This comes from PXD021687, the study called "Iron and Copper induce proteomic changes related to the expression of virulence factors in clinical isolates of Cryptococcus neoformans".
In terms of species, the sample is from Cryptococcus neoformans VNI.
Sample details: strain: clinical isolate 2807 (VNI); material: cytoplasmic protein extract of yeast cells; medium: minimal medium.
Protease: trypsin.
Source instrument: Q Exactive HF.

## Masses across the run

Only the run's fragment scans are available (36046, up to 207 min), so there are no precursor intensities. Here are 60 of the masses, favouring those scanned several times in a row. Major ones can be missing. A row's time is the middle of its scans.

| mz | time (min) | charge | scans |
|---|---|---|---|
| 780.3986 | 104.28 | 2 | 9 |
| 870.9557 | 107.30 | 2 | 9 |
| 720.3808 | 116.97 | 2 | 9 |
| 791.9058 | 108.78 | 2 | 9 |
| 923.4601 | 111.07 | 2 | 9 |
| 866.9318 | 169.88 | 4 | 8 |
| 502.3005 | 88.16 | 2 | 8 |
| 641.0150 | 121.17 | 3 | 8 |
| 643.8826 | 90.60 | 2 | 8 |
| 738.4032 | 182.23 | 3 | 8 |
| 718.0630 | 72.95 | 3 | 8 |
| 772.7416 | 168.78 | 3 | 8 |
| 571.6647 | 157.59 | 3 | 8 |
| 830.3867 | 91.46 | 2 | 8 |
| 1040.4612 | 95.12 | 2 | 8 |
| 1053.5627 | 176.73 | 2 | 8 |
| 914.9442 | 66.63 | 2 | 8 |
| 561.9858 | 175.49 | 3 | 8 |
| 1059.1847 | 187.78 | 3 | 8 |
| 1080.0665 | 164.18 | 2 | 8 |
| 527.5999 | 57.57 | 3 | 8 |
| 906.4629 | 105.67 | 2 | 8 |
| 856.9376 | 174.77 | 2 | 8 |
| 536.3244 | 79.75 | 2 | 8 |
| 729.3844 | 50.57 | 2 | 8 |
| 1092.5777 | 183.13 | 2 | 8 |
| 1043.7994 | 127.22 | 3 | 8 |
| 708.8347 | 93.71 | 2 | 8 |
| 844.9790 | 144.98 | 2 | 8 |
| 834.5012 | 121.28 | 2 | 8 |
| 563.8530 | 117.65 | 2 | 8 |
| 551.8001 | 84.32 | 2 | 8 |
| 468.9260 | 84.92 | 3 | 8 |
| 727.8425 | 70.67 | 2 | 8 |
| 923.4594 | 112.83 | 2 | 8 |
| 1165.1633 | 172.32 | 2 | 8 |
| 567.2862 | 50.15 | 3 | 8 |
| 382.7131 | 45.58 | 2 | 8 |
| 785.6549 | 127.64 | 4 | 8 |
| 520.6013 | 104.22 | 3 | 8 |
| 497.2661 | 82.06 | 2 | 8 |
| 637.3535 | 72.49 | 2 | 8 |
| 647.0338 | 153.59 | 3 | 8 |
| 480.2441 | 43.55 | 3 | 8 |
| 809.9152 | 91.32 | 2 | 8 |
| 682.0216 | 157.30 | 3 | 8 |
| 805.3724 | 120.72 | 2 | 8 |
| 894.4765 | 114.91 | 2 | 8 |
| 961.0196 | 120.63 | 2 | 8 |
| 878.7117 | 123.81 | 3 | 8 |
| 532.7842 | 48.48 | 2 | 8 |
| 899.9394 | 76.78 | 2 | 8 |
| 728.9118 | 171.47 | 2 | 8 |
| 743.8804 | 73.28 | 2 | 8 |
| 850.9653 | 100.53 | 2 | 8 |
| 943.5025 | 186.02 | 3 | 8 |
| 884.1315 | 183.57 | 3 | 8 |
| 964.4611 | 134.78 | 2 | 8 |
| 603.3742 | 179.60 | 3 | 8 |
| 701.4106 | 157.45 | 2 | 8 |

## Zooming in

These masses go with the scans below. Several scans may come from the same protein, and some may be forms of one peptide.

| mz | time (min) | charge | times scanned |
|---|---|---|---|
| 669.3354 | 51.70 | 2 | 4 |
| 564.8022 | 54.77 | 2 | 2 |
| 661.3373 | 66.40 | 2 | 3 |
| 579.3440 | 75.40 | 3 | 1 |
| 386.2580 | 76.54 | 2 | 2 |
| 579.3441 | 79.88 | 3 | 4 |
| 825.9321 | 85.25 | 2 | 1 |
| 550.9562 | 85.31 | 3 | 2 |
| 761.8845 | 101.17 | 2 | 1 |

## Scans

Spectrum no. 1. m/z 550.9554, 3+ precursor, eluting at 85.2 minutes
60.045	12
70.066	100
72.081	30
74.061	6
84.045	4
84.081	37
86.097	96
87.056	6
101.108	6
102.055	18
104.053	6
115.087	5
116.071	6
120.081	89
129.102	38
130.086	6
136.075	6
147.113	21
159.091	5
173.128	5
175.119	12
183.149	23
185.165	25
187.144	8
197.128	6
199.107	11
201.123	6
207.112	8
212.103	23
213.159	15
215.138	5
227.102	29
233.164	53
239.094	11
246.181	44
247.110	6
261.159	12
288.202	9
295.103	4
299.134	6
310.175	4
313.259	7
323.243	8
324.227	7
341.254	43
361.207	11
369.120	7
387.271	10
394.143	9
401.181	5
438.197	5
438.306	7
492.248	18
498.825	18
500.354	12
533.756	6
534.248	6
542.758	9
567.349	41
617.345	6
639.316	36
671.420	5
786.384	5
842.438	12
Best hit: KIVPEPNSFFMDVK [99%]
Peak assignments:
60.045	12 = Imm-S
70.066	100 = Imm-P
72.081	30 = Imm-V
74.061	6 = y1 2+
84.045	4 = Imm-E-H2O
84.081	37 = Imm-K-NH3
86.097	96 = Imm-L/I
87.056	6 = Imm-N
101.108	6 = a1
102.055	18 = Imm-E
104.053	6 = Imm-M
115.087	5 = ?
116.071	6 = ?
120.081	89 = Imm-F
129.102	38 = y1-H2O
130.086	6 = y1-NH3
136.075	6 = ?
147.113	21 = y1
159.091	5 = ?
173.128	5 = ?
175.119	12 = ?
183.149	23 = ?
185.165	25 = IV-CO internal
187.144	8 = ?
197.128	6 = VP internal
199.107	11 = PE-CO internal
201.123	6 = ?
207.112	8 = ?
212.103	23 = PN internal
213.159	15 = IV internal
215.138	5 = ?
227.102	29 = PE internal
233.164	53 = ?
239.094	11 = ?
246.181	44 = y2
247.110	6 = ?
261.159	12 = ?
288.202	9 = ?
295.103	4 = ?
299.134	6 = PNS internal
310.175	4 = ?
313.259	7 = a3
323.243	8 = b3-H2O
324.227	7 = b3-NH3
341.254	43 = b3
361.207	11 = y3
369.120	7 = ?
387.271	10 = ?
394.143	9 = FMD internal
401.181	5 = ?
438.197	5 = PEPN internal
438.306	7 = b4
492.248	18 = y4
498.825	18 = ?
500.354	12 = ?
533.756	6 = y9-H2O 2+
534.248	6 = y9-NH3 2+
542.758	9 = y9 2+
567.349	41 = b5
617.345	6 = ?
639.316	36 = y5
671.420	5 = ?
786.384	5 = y6
842.438	12 = ?

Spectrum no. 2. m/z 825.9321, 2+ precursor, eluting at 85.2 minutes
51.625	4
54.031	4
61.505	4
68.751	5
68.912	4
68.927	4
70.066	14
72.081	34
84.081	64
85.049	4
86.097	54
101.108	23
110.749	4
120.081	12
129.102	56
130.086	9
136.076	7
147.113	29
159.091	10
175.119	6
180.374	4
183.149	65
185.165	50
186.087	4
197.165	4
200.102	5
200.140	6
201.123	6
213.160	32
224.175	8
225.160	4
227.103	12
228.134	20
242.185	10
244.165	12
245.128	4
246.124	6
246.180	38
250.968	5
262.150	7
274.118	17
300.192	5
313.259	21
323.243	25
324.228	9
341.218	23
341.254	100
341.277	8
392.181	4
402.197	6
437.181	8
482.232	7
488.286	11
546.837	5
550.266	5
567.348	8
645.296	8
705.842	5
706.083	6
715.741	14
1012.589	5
The same neutral mass as scan 1, at another charge and at about the same time. Shared peaks include scan 1's b3, b5, y1 and y2.
Best hit: KIVPEPNSFFMDVK [90%]
Peak assignments:
51.625	4 = ?
54.031	4 = ?
61.505	4 = ?
68.751	5 = ?
68.912	4 = ?
68.927	4 = ?
70.066	14 = Imm-P
72.081	34 = Imm-V
84.081	64 = Imm-K-NH3
85.049	4 = ?
86.097	54 = Imm-L/I
101.108	23 = a1
110.749	4 = ?
120.081	12 = Imm-F
129.102	56 = y1-H2O
130.086	9 = y1-NH3
136.076	7 = ?
147.113	29 = y1
159.091	10 = ?
175.119	6 = ?
180.374	4 = ?
183.149	65 = ?
185.165	50 = IV-CO internal
186.087	4 = ?
197.165	4 = ?
200.102	5 = ?
200.140	6 = ?
201.123	6 = ?
213.160	32 = IV internal
224.175	8 = b2-H2O
225.160	4 = b2-NH3
227.103	12 = PE internal
228.134	20 = ?
242.185	10 = b2
244.165	12 = ?
245.128	4 = ?
246.124	6 = ?
246.180	38 = y2
250.968	5 = ?
262.150	7 = ?
274.118	17 = ?
300.192	5 = ?
313.259	21 = a3
323.243	25 = b3-H2O
324.228	9 = b3-NH3
341.218	23 = ?
341.254	100 = b3
341.277	8 = ?
392.181	4 = ?
402.197	6 = ?
437.181	8 = ?
482.232	7 = ?
488.286	11 = ?
546.837	5 = ?
550.266	5 = ?
567.348	8 = b5
645.296	8 = ?
705.842	5 = ?
706.083	6 = ?
715.741	14 = ?
1012.589	5 = ?

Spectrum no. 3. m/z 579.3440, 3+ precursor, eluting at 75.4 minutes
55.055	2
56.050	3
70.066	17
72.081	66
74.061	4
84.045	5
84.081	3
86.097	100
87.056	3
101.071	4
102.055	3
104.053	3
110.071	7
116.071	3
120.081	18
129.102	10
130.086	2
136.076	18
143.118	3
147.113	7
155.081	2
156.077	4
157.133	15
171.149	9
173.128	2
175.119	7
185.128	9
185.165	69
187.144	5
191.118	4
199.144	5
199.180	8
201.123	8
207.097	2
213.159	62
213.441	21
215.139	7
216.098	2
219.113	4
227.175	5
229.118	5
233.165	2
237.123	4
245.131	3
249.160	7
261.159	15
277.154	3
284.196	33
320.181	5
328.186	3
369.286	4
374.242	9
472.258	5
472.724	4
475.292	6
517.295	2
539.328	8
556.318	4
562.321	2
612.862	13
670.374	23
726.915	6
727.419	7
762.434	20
Best hit: VLAIDLINRPASVQAR [90%]
Peak assignments:
55.055	2 = ?
56.050	3 = ?
70.066	17 = Imm-P
72.081	66 = Imm-V
74.061	4 = ?
84.045	5 = Imm-Q-NH3
84.081	3 = ?
86.097	100 = Imm-L/I
87.056	3 = Imm-N
101.071	4 = Imm-Q
102.055	3 = ?
104.053	3 = ?
110.071	7 = ?
116.071	3 = ?
120.081	18 = ?
129.102	10 = ?
130.086	2 = ?
136.076	18 = ?
143.118	3 = ?
147.113	7 = ?
155.081	2 = ?
156.077	4 = ?
157.133	15 = LA-CO internal
171.149	9 = ?
173.128	2 = ?
175.119	7 = y1
185.128	9 = LA internal
185.165	69 = a2
187.144	5 = ?
191.118	4 = ?
199.144	5 = ?
199.180	8 = LI-CO internal
201.123	8 = ID-CO internal
207.097	2 = ?
213.159	62 = b2
213.441	21 = ?
215.139	7 = ?
216.098	2 = ?
219.113	4 = ?
227.175	5 = LI internal
229.118	5 = ID internal
233.165	2 = ?
237.123	4 = ?
245.131	3 = ?
249.160	7 = ?
261.159	15 = ?
277.154	3 = ?
284.196	33 = b3
320.181	5 = ?
328.186	3 = ?
369.286	4 = ?
374.242	9 = ?
472.258	5 = ?
472.724	4 = ?
475.292	6 = ?
517.295	2 = ?
539.328	8 = ?
556.318	4 = y10 2+
562.321	2 = ?
612.862	13 = y11 2+
670.374	23 = y12 2+
726.915	6 = y13 2+
727.419	7 = y13 2+ iso1
762.434	20 = y14 2+

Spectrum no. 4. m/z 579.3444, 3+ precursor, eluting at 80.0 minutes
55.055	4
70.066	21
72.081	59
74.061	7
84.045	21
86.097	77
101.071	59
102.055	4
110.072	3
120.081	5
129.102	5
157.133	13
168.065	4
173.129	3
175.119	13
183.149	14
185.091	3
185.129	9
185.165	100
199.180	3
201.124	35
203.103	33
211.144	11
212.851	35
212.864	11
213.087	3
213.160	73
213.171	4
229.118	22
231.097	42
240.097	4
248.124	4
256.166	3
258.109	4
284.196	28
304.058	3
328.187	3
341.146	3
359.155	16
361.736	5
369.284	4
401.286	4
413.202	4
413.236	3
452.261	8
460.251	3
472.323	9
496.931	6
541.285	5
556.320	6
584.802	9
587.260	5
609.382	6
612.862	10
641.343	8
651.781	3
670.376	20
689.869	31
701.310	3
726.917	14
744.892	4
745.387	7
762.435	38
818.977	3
The same precursor as scan 3, but 5 min later. Shared peaks include that scan's b2, b3, y1, y10 2+, y11 2+, y12 2+, y13 2+ and y14 2+.
Best hit: VLAIDLINRPASVQAR [90%]
Peak assignments:
55.055	4 = ?
70.066	21 = Imm-P
72.081	59 = Imm-V
74.061	7 = ?
84.045	21 = Imm-Q-NH3
86.097	77 = Imm-L/I
101.071	59 = Imm-Q
102.055	4 = ?
110.072	3 = ?
120.081	5 = ?
129.102	5 = ?
157.133	13 = LA-CO internal
168.065	4 = ?
173.129	3 = ?
175.119	13 = y1
183.149	14 = ?
185.091	3 = ?
185.129	9 = LA internal
185.165	100 = a2
199.180	3 = ?
201.124	35 = ID-CO internal
203.103	33 = ?
211.144	11 = ?
212.851	35 = ?
212.864	11 = ?
213.087	3 = ?
213.160	73 = b2
213.171	4 = ?
229.118	22 = ID internal
231.097	42 = ?
240.097	4 = ?
248.124	4 = ?
256.166	3 = ?
258.109	4 = ?
284.196	28 = b3
304.058	3 = ?
328.187	3 = ?
341.146	3 = ?
359.155	16 = ?
361.736	5 = ?
369.284	4 = ?
401.286	4 = ?
413.202	4 = ?
413.236	3 = LAID internal
452.261	8 = ?
460.251	3 = ?
472.323	9 = ?
496.931	6 = ?
541.285	5 = ?
556.320	6 = y10 2+
584.802	9 = ?
587.260	5 = ?
609.382	6 = ?
612.862	10 = y11 2+
641.343	8 = ?
651.781	3 = ?
670.376	20 = y12 2+
689.869	31 = ?
701.310	3 = ?
726.917	14 = y13 2+
744.892	4 = ?
745.387	7 = ?
762.435	38 = y14 2+
818.977	3 = y15 2+
Probably mixed in: TEQPLSDEDLHALIR (3+, m/z 579.63): b2 231.097, b3 359.155, y3 401.286, y4 472.323, y5 609.382

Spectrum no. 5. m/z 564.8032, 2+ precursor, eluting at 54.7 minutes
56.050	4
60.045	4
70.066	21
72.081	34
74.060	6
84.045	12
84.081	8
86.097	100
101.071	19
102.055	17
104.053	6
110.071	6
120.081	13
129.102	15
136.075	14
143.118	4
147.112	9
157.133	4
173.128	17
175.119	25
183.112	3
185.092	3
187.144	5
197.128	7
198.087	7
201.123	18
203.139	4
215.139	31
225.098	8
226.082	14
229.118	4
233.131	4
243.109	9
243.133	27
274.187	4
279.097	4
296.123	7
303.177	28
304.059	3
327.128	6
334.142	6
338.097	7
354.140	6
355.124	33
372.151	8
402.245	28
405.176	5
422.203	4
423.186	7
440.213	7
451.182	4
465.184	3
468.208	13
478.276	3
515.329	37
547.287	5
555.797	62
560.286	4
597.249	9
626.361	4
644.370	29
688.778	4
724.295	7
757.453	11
Best hit: QNELELVQR [99%]
Peak assignments:
56.050	4 = ?
60.045	4 = ?
70.066	21 = ?
72.081	34 = Imm-V
74.060	6 = ?
84.045	12 = Imm-E-H2O
84.081	8 = ?
86.097	100 = Imm-L/I
101.071	19 = a1
102.055	17 = Imm-E
104.053	6 = ?
110.071	6 = ?
120.081	13 = ?
129.102	15 = ?
136.075	14 = ?
143.118	4 = ?
147.112	9 = ?
157.133	4 = ?
173.128	17 = ?
175.119	25 = y1
183.112	3 = ?
185.092	3 = ?
187.144	5 = ?
197.128	7 = ?
198.087	7 = ?
201.123	18 = ?
203.139	4 = ?
215.139	31 = EL-CO internal
225.098	8 = b2-H2O
226.082	14 = b2-NH3
229.118	4 = ?
233.131	4 = ?
243.109	9 = b2
243.133	27 = EL internal
274.187	4 = ?
279.097	4 = ?
296.123	7 = ?
303.177	28 = y2
304.059	3 = ?
327.128	6 = ?
334.142	6 = ?
338.097	7 = ?
354.140	6 = b3-H2O
355.124	33 = b3-NH3
372.151	8 = b3
402.245	28 = y3
405.176	5 = ?
422.203	4 = ?
423.186	7 = ?
440.213	7 = ?
451.182	4 = ?
465.184	3 = ?
468.208	13 = b4-NH3
478.276	3 = ?
515.329	37 = y4
547.287	5 = ?
555.797	62 = parent-H2O 2+
560.286	4 = ?
597.249	9 = b5-NH3
626.361	4 = y5-H2O
644.370	29 = y5
688.778	4 = ?
724.295	7 = ?
757.453	11 = y6

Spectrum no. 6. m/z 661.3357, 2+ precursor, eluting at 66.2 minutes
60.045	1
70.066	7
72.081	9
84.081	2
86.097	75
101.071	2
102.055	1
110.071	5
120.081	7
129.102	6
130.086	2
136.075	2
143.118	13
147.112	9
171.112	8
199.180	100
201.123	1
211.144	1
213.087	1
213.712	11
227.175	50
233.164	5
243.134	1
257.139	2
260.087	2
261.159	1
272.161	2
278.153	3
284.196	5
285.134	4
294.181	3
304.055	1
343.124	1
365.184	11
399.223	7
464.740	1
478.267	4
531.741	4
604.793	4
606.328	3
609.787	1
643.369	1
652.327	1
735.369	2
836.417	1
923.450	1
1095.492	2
Best hit: LLGDSTEQLSMK [99%]
Peak assignments:
60.045	1 = Imm-S
70.066	7 = ?
72.081	9 = ?
84.081	2 = Imm-K-NH3
86.097	75 = Imm-L/I
101.071	2 = Imm-Q
102.055	1 = Imm-E
110.071	5 = ?
120.081	7 = ?
129.102	6 = y1-H2O
130.086	2 = y1-NH3
136.075	2 = ?
143.118	13 = LG-CO internal
147.112	9 = y1
171.112	8 = LG internal
199.180	100 = a2
201.123	1 = LS internal
211.144	1 = ?
213.087	1 = ?
213.712	11 = ?
227.175	50 = b2
233.164	5 = ?
243.134	1 = ?
257.139	2 = ?
260.087	2 = GDS internal
261.159	1 = ?
272.161	2 = ?
278.153	3 = y2
284.196	5 = b3
285.134	4 = ?
294.181	3 = ?
304.055	1 = ?
343.124	1 = ?
365.184	11 = y3
399.223	7 = b4
464.740	1 = ?
478.267	4 = y4
531.741	4 = ?
604.793	4 = y11 2+
606.328	3 = y5
609.787	1 = ?
643.369	1 = ?
652.327	1 = parent-H2O 2+
735.369	2 = y6
836.417	1 = y7
923.450	1 = y8
1095.492	2 = y10

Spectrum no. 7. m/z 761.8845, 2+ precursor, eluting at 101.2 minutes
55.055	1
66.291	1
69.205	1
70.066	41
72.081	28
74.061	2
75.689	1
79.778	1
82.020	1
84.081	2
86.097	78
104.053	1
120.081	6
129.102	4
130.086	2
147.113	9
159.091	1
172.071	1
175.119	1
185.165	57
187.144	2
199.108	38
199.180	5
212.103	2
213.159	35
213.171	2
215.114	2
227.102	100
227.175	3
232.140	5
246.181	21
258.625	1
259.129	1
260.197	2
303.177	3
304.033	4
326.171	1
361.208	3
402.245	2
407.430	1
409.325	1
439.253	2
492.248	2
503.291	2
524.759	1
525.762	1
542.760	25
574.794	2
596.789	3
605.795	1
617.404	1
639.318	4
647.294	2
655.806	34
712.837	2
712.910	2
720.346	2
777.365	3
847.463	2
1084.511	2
Against scan 1, this peptide measures about 128.09 Da lighter. Recurring here: scan 1's y1, y2, y3, y4, y5 and y9 2+. Moved by the same mass: scan 1's b3 to 213.159 (b2 here), b5 to 439.253 (b4 here).
Best hit: IVPEPNSFFMDVK [99%]
Peak assignments:
55.055	1 = ?
66.291	1 = ?
69.205	1 = ?
70.066	41 = Imm-P
72.081	28 = Imm-V
74.061	2 = ?
75.689	1 = ?
79.778	1 = ?
82.020	1 = ?
84.081	2 = Imm-K-NH3
86.097	78 = Imm-L/I
104.053	1 = Imm-M
120.081	6 = Imm-F
129.102	4 = y1-H2O
130.086	2 = y1-NH3
147.113	9 = y1
159.091	1 = ?
172.071	1 = ?
175.119	1 = ?
185.165	57 = a2
187.144	2 = ?
199.108	38 = PE-CO internal
199.180	5 = ?
212.103	2 = PN internal
213.159	35 = b2
213.171	2 = ?
215.114	2 = ?
227.102	100 = PE internal
227.175	3 = ?
232.140	5 = ?
246.181	21 = y2
258.625	1 = ?
259.129	1 = ?
260.197	2 = ?
303.177	3 = ?
304.033	4 = ?
326.171	1 = VPE internal
361.208	3 = y3
402.245	2 = ?
407.430	1 = ?
409.325	1 = ?
439.253	2 = b4
492.248	2 = y4
503.291	2 = ?
524.759	1 = ?
525.762	1 = ?
542.760	25 = y9 2+
574.794	2 = ?
596.789	3 = ?
605.795	1 = ?
617.404	1 = ?
639.318	4 = y5
647.294	2 = y11-NH3 2+
655.806	34 = y11 2+
712.837	2 = ?
712.910	2 = ?
720.346	2 = ?
777.365	3 = ?
847.463	2 = ?
1084.511	2 = y9

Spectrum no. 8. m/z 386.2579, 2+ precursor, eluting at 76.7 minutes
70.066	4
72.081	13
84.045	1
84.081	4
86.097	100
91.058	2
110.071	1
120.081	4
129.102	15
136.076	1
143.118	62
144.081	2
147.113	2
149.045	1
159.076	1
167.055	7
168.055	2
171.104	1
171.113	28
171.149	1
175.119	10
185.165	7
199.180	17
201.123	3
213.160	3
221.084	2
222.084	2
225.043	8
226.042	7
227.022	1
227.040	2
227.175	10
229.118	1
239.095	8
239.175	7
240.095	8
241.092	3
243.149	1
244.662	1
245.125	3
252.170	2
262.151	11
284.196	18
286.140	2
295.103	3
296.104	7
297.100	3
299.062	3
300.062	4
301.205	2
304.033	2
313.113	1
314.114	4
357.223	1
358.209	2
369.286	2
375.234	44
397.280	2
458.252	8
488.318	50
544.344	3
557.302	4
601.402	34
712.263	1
Best hit: GLLLLSR [70%]; or another sequence or form [30%]
Peak assignments:
70.066	4 = ?
72.081	13 = ?
84.045	1 = ?
84.081	4 = ?
86.097	100 = Imm-L/I
91.058	2 = ?
110.071	1 = ?
120.081	4 = ?
129.102	15 = ?
136.076	1 = ?
143.118	62 = a2
144.081	2 = ?
147.113	2 = ?
149.045	1 = ?
159.076	1 = ?
167.055	7 = ?
168.055	2 = ?
171.104	1 = ?
171.113	28 = b2
171.149	1 = ?
175.119	10 = y1
185.165	7 = ?
199.180	17 = LL-CO internal
201.123	3 = LS internal
213.160	3 = ?
221.084	2 = ?
222.084	2 = ?
225.043	8 = ?
226.042	7 = ?
227.022	1 = ?
227.040	2 = ?
227.175	10 = LL internal
229.118	1 = ?
239.095	8 = ?
239.175	7 = ?
240.095	8 = ?
241.092	3 = ?
243.149	1 = ?
244.662	1 = y4 2+
245.125	3 = y2-NH3
252.170	2 = ?
262.151	11 = y2
284.196	18 = b3
286.140	2 = ?
295.103	3 = ?
296.104	7 = ?
297.100	3 = ?
299.062	3 = ?
300.062	4 = ?
301.205	2 = y5 2+
304.033	2 = ?
313.113	1 = ?
314.114	4 = ?
357.223	1 = y3-H2O
358.209	2 = y3-NH3
369.286	2 = a4
375.234	44 = y3
397.280	2 = b4
458.252	8 = ?
488.318	50 = y4
544.344	3 = ?
557.302	4 = ?
601.402	34 = y5
712.263	1 = ?

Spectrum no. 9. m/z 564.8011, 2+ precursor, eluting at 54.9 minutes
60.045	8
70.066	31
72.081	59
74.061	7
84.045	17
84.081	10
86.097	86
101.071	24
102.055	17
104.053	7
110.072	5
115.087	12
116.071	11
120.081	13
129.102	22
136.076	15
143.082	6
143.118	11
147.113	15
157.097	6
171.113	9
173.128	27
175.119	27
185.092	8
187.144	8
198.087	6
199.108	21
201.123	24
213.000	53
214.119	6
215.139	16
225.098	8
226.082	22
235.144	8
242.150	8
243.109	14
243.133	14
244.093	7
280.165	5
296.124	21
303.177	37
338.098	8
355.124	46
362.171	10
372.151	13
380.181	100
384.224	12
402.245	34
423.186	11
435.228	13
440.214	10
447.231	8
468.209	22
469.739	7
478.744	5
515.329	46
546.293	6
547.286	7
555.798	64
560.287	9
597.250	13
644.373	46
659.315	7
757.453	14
Same precursor as scan 5 and at about the same time. Shared peaks include scan 5's b2, b3, y1, y2, y3, y4, y5 and y6.
Best hit: QNELELVQR [90%]
Peak assignments:
60.045	8 = ?
70.066	31 = ?
72.081	59 = Imm-V
74.061	7 = ?
84.045	17 = Imm-E-H2O
84.081	10 = ?
86.097	86 = Imm-L/I
101.071	24 = a1
102.055	17 = Imm-E
104.053	7 = ?
110.072	5 = ?
115.087	12 = ?
116.071	11 = ?
120.081	13 = ?
129.102	22 = ?
136.076	15 = ?
143.082	6 = ?
143.118	11 = ?
147.113	15 = ?
157.097	6 = ?
171.113	9 = ?
173.128	27 = ?
175.119	27 = y1
185.092	8 = ?
187.144	8 = ?
198.087	6 = ?
199.108	21 = ?
201.123	24 = ?
213.000	53 = ?
214.119	6 = ?
215.139	16 = EL-CO internal
225.098	8 = b2-H2O
226.082	22 = b2-NH3
235.144	8 = ?
242.150	8 = ?
243.109	14 = b2
243.133	14 = EL internal
244.093	7 = NE internal
280.165	5 = ?
296.124	21 = ?
303.177	37 = y2
338.098	8 = ?
355.124	46 = b3-NH3
362.171	10 = ?
372.151	13 = b3
380.181	100 = ?
384.224	12 = ?
402.245	34 = y3
423.186	11 = ?
435.228	13 = ?
440.214	10 = ?
447.231	8 = ?
468.209	22 = b4-NH3
469.739	7 = ?
478.744	5 = ?
515.329	46 = y4
546.293	6 = ?
547.286	7 = ?
555.798	64 = parent-H2O 2+
560.287	9 = ?
597.250	13 = b5-NH3
644.373	46 = y5
659.315	7 = ?
757.453	14 = y6

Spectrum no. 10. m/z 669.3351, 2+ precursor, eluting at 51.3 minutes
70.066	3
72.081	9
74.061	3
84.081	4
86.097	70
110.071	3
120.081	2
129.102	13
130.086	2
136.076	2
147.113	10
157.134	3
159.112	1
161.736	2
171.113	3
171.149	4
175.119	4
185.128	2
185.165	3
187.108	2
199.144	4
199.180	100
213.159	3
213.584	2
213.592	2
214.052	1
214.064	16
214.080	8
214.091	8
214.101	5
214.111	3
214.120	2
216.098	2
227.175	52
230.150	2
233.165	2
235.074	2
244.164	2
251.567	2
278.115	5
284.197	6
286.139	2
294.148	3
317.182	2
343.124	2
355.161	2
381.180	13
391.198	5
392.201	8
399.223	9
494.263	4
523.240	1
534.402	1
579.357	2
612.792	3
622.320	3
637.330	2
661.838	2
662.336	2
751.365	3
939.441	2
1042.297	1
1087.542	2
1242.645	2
Compared with scan 6, the neutral mass is about 16.00 Da heavier. Shared peaks include scan 6's b2, b3, b4 and y1. Moved by the same mass: that scan's y2 to 294.148, y3 to 381.180, y4 to 494.263, y5 to 622.320, y6 to 751.365.
Best hit: LLGDSTEQLSM(ox)K [99%]
Peak assignments:
70.066	3 = ?
72.081	9 = ?
74.061	3 = Imm-T
84.081	4 = Imm-K-NH3
86.097	70 = Imm-L/I
110.071	3 = ?
120.081	2 = ?
129.102	13 = y1-H2O
130.086	2 = y1-NH3
136.076	2 = ?
147.113	10 = y1
157.134	3 = ?
159.112	1 = ?
161.736	2 = ?
171.113	3 = LG internal
171.149	4 = ?
175.119	4 = ?
185.128	2 = ?
185.165	3 = ?
187.108	2 = ?
199.144	4 = ?
199.180	100 = a2
213.159	3 = ?
213.584	2 = ?
213.592	2 = ?
214.052	1 = ?
214.064	16 = ?
214.080	8 = ?
214.091	8 = ?
214.101	5 = ?
214.111	3 = ?
214.120	2 = ?
216.098	2 = ?
227.175	52 = b2
230.150	2 = y2-CH4SO
233.165	2 = ?
235.074	2 = SM(ox) internal
244.164	2 = ?
251.567	2 = ?
278.115	5 = ?
284.197	6 = b3
286.139	2 = LGD internal
294.148	3 = y2
317.182	2 = y3-CH4SO
343.124	2 = ?
355.161	2 = ?
381.180	13 = y3
391.198	5 = ?
392.201	8 = ?
399.223	9 = b4
494.263	4 = y4
523.240	1 = ?
534.402	1 = ?
579.357	2 = ?
612.792	3 = y11 2+
622.320	3 = y5
637.330	2 = parent-CH4SO 2+
661.838	2 = ?
662.336	2 = ?
751.365	3 = y6
939.441	2 = y8
1042.297	1 = ?
1087.542	2 = ?
1242.645	2 = ?

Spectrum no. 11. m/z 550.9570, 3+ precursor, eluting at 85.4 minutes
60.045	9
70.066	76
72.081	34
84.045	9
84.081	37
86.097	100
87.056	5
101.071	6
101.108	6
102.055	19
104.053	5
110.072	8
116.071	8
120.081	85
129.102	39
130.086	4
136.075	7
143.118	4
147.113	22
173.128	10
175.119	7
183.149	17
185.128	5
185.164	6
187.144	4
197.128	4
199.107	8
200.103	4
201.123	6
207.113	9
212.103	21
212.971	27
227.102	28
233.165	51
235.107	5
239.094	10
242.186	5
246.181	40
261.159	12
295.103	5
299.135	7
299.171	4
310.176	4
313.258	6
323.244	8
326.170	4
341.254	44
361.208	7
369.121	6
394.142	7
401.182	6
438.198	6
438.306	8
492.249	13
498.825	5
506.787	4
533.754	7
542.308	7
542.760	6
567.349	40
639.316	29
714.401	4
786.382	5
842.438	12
The same neutral mass as scan 2, in a different charge state and at about the same time. The peaks in common include that scan's b2, b3, b5, y1 and y2.
Best hit: KIVPEPNSFFMDVK [99%]
Peak assignments:
60.045	9 = Imm-S
70.066	76 = Imm-P
72.081	34 = Imm-V
84.045	9 = Imm-E-H2O
84.081	37 = Imm-K-NH3
86.097	100 = Imm-L/I
87.056	5 = Imm-N
101.071	6 = ?
101.108	6 = a1
102.055	19 = Imm-E
104.053	5 = Imm-M
110.072	8 = ?
116.071	8 = ?
120.081	85 = Imm-F
129.102	39 = y1-H2O
130.086	4 = y1-NH3
136.075	7 = ?
143.118	4 = ?
147.113	22 = y1
173.128	10 = ?
175.119	7 = ?
183.149	17 = ?
185.128	5 = ?
185.164	6 = ?
187.144	4 = ?
197.128	4 = VP internal
199.107	8 = PE-CO internal
200.103	4 = ?
201.123	6 = ?
207.113	9 = SF-CO internal
212.103	21 = PN internal
212.971	27 = ?
227.102	28 = PE internal
233.165	51 = ?
235.107	5 = SF internal
239.094	10 = ?
242.186	5 = b2
246.181	40 = y2
261.159	12 = ?
295.103	5 = ?
299.135	7 = PNS internal
299.171	4 = ?
310.176	4 = ?
313.258	6 = a3
323.244	8 = b3-H2O
326.170	4 = VPE internal
341.254	44 = b3
361.208	7 = y3
369.121	6 = ?
394.142	7 = FMD internal
401.182	6 = ?
438.198	6 = PEPN internal
438.306	8 = b4
492.249	13 = y4
498.825	5 = ?
506.787	4 = ?
533.754	7 = y9-H2O 2+
542.308	7 = ?
542.760	6 = y9 2+
567.349	40 = b5
639.316	29 = y5
714.401	4 = ?
786.382	5 = y6
842.438	12 = ?

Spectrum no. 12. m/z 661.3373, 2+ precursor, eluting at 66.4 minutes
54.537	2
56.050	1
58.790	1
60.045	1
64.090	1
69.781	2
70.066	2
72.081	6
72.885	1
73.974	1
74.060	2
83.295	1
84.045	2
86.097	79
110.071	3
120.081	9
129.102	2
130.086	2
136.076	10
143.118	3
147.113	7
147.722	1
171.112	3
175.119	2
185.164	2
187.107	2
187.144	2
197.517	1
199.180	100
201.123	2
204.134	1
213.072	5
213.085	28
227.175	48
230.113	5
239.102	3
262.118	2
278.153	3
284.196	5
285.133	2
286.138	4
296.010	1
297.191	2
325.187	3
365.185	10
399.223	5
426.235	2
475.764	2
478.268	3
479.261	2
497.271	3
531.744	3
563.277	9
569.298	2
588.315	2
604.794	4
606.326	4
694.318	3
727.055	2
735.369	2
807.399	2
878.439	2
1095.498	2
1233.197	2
Same precursor as scan 6 and at about the same time. Recurring here: that scan's y1, y2, y3, y4, y5, y6, y10 and y11 2+.
Best hit: LLGDSTEQLSMK [99%]
Peak assignments:
54.537	2 = ?
56.050	1 = ?
58.790	1 = ?
60.045	1 = Imm-S
64.090	1 = ?
69.781	2 = ?
70.066	2 = ?
72.081	6 = ?
72.885	1 = ?
73.974	1 = ?
74.060	2 = Imm-T
83.295	1 = ?
84.045	2 = Imm-E-H2O
86.097	79 = Imm-L/I
110.071	3 = ?
120.081	9 = ?
129.102	2 = y1-H2O
130.086	2 = y1-NH3
136.076	10 = ?
143.118	3 = LG-CO internal
147.113	7 = y1
147.722	1 = ?
171.112	3 = LG internal
175.119	2 = ?
185.164	2 = ?
187.107	2 = ?
187.144	2 = ?
197.517	1 = ?
199.180	100 = a2
201.123	2 = LS internal
204.134	1 = ?
213.072	5 = ?
213.085	28 = ?
227.175	48 = b2
230.113	5 = ?
239.102	3 = ?
262.118	2 = ?
278.153	3 = y2
284.196	5 = b3
285.133	2 = ?
286.138	4 = LGD internal
296.010	1 = ?
297.191	2 = ?
325.187	3 = ?
365.185	10 = y3
399.223	5 = b4
426.235	2 = ?
475.764	2 = ?
478.268	3 = y4
479.261	2 = ?
497.271	3 = ?
531.744	3 = ?
563.277	9 = ?
569.298	2 = ?
588.315	2 = y5-H2O
604.794	4 = y11 2+
606.326	4 = y5
694.318	3 = ?
727.055	2 = ?
735.369	2 = y6
807.399	2 = ?
878.439	2 = ?
1095.498	2 = y10
1233.197	2 = ?
Probably mixed in: AGTLTALMGSSGAGK (2+, m/z 661.34): y2 204.134, b3 230.113, y7 563.277, y8 694.318, y9 807.399, y10 878.439

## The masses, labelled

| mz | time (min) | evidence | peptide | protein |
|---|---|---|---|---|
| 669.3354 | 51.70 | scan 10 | LLGDSTEQLSM(ox)K | Vacuolar calcium ion transporter (J9VIR4) |
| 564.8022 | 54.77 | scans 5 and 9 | QNELELVQR | Vacuolar calcium ion transporter (J9VIR4) |
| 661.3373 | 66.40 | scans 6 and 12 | LLGDSTEQLSMK | Vacuolar calcium ion transporter (J9VIR4) |
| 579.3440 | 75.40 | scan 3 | VLAIDLINRPASVQAR | 40S ribosomal protein S27 (J9VVA3) |
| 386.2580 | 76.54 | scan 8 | GLLLLSR (uncertain) | Vacuolar calcium ion transporter (J9VIR4), if the peptide is right |
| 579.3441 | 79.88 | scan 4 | VLAIDLINRPASVQAR | 40S ribosomal protein S27 (J9VVA3) |
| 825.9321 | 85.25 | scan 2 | KIVPEPNSFFMDVK | 40S ribosomal protein S27 (J9VVA3) |
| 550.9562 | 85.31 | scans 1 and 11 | KIVPEPNSFFMDVK | 40S ribosomal protein S27 (J9VVA3) |
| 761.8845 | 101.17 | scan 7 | IVPEPNSFFMDVK | 40S ribosomal protein S27 (J9VVA3) |

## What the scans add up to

- Scans 1, 2, 3, 4, 7 and 11: 3 peptides of 40S ribosomal protein S27 (CNAG_03303, J9VVA3). These scans cover residues 2-17 and 23-36 of its 83 residues.
- Scans 5, 6, 9, 10 and 12: 2 peptides of Vacuolar calcium ion transporter (CNAG_03805, J9VIR4). These scans cover residues 76-87 and 115-123 of its 403 residues. Scan 8 may belong here too.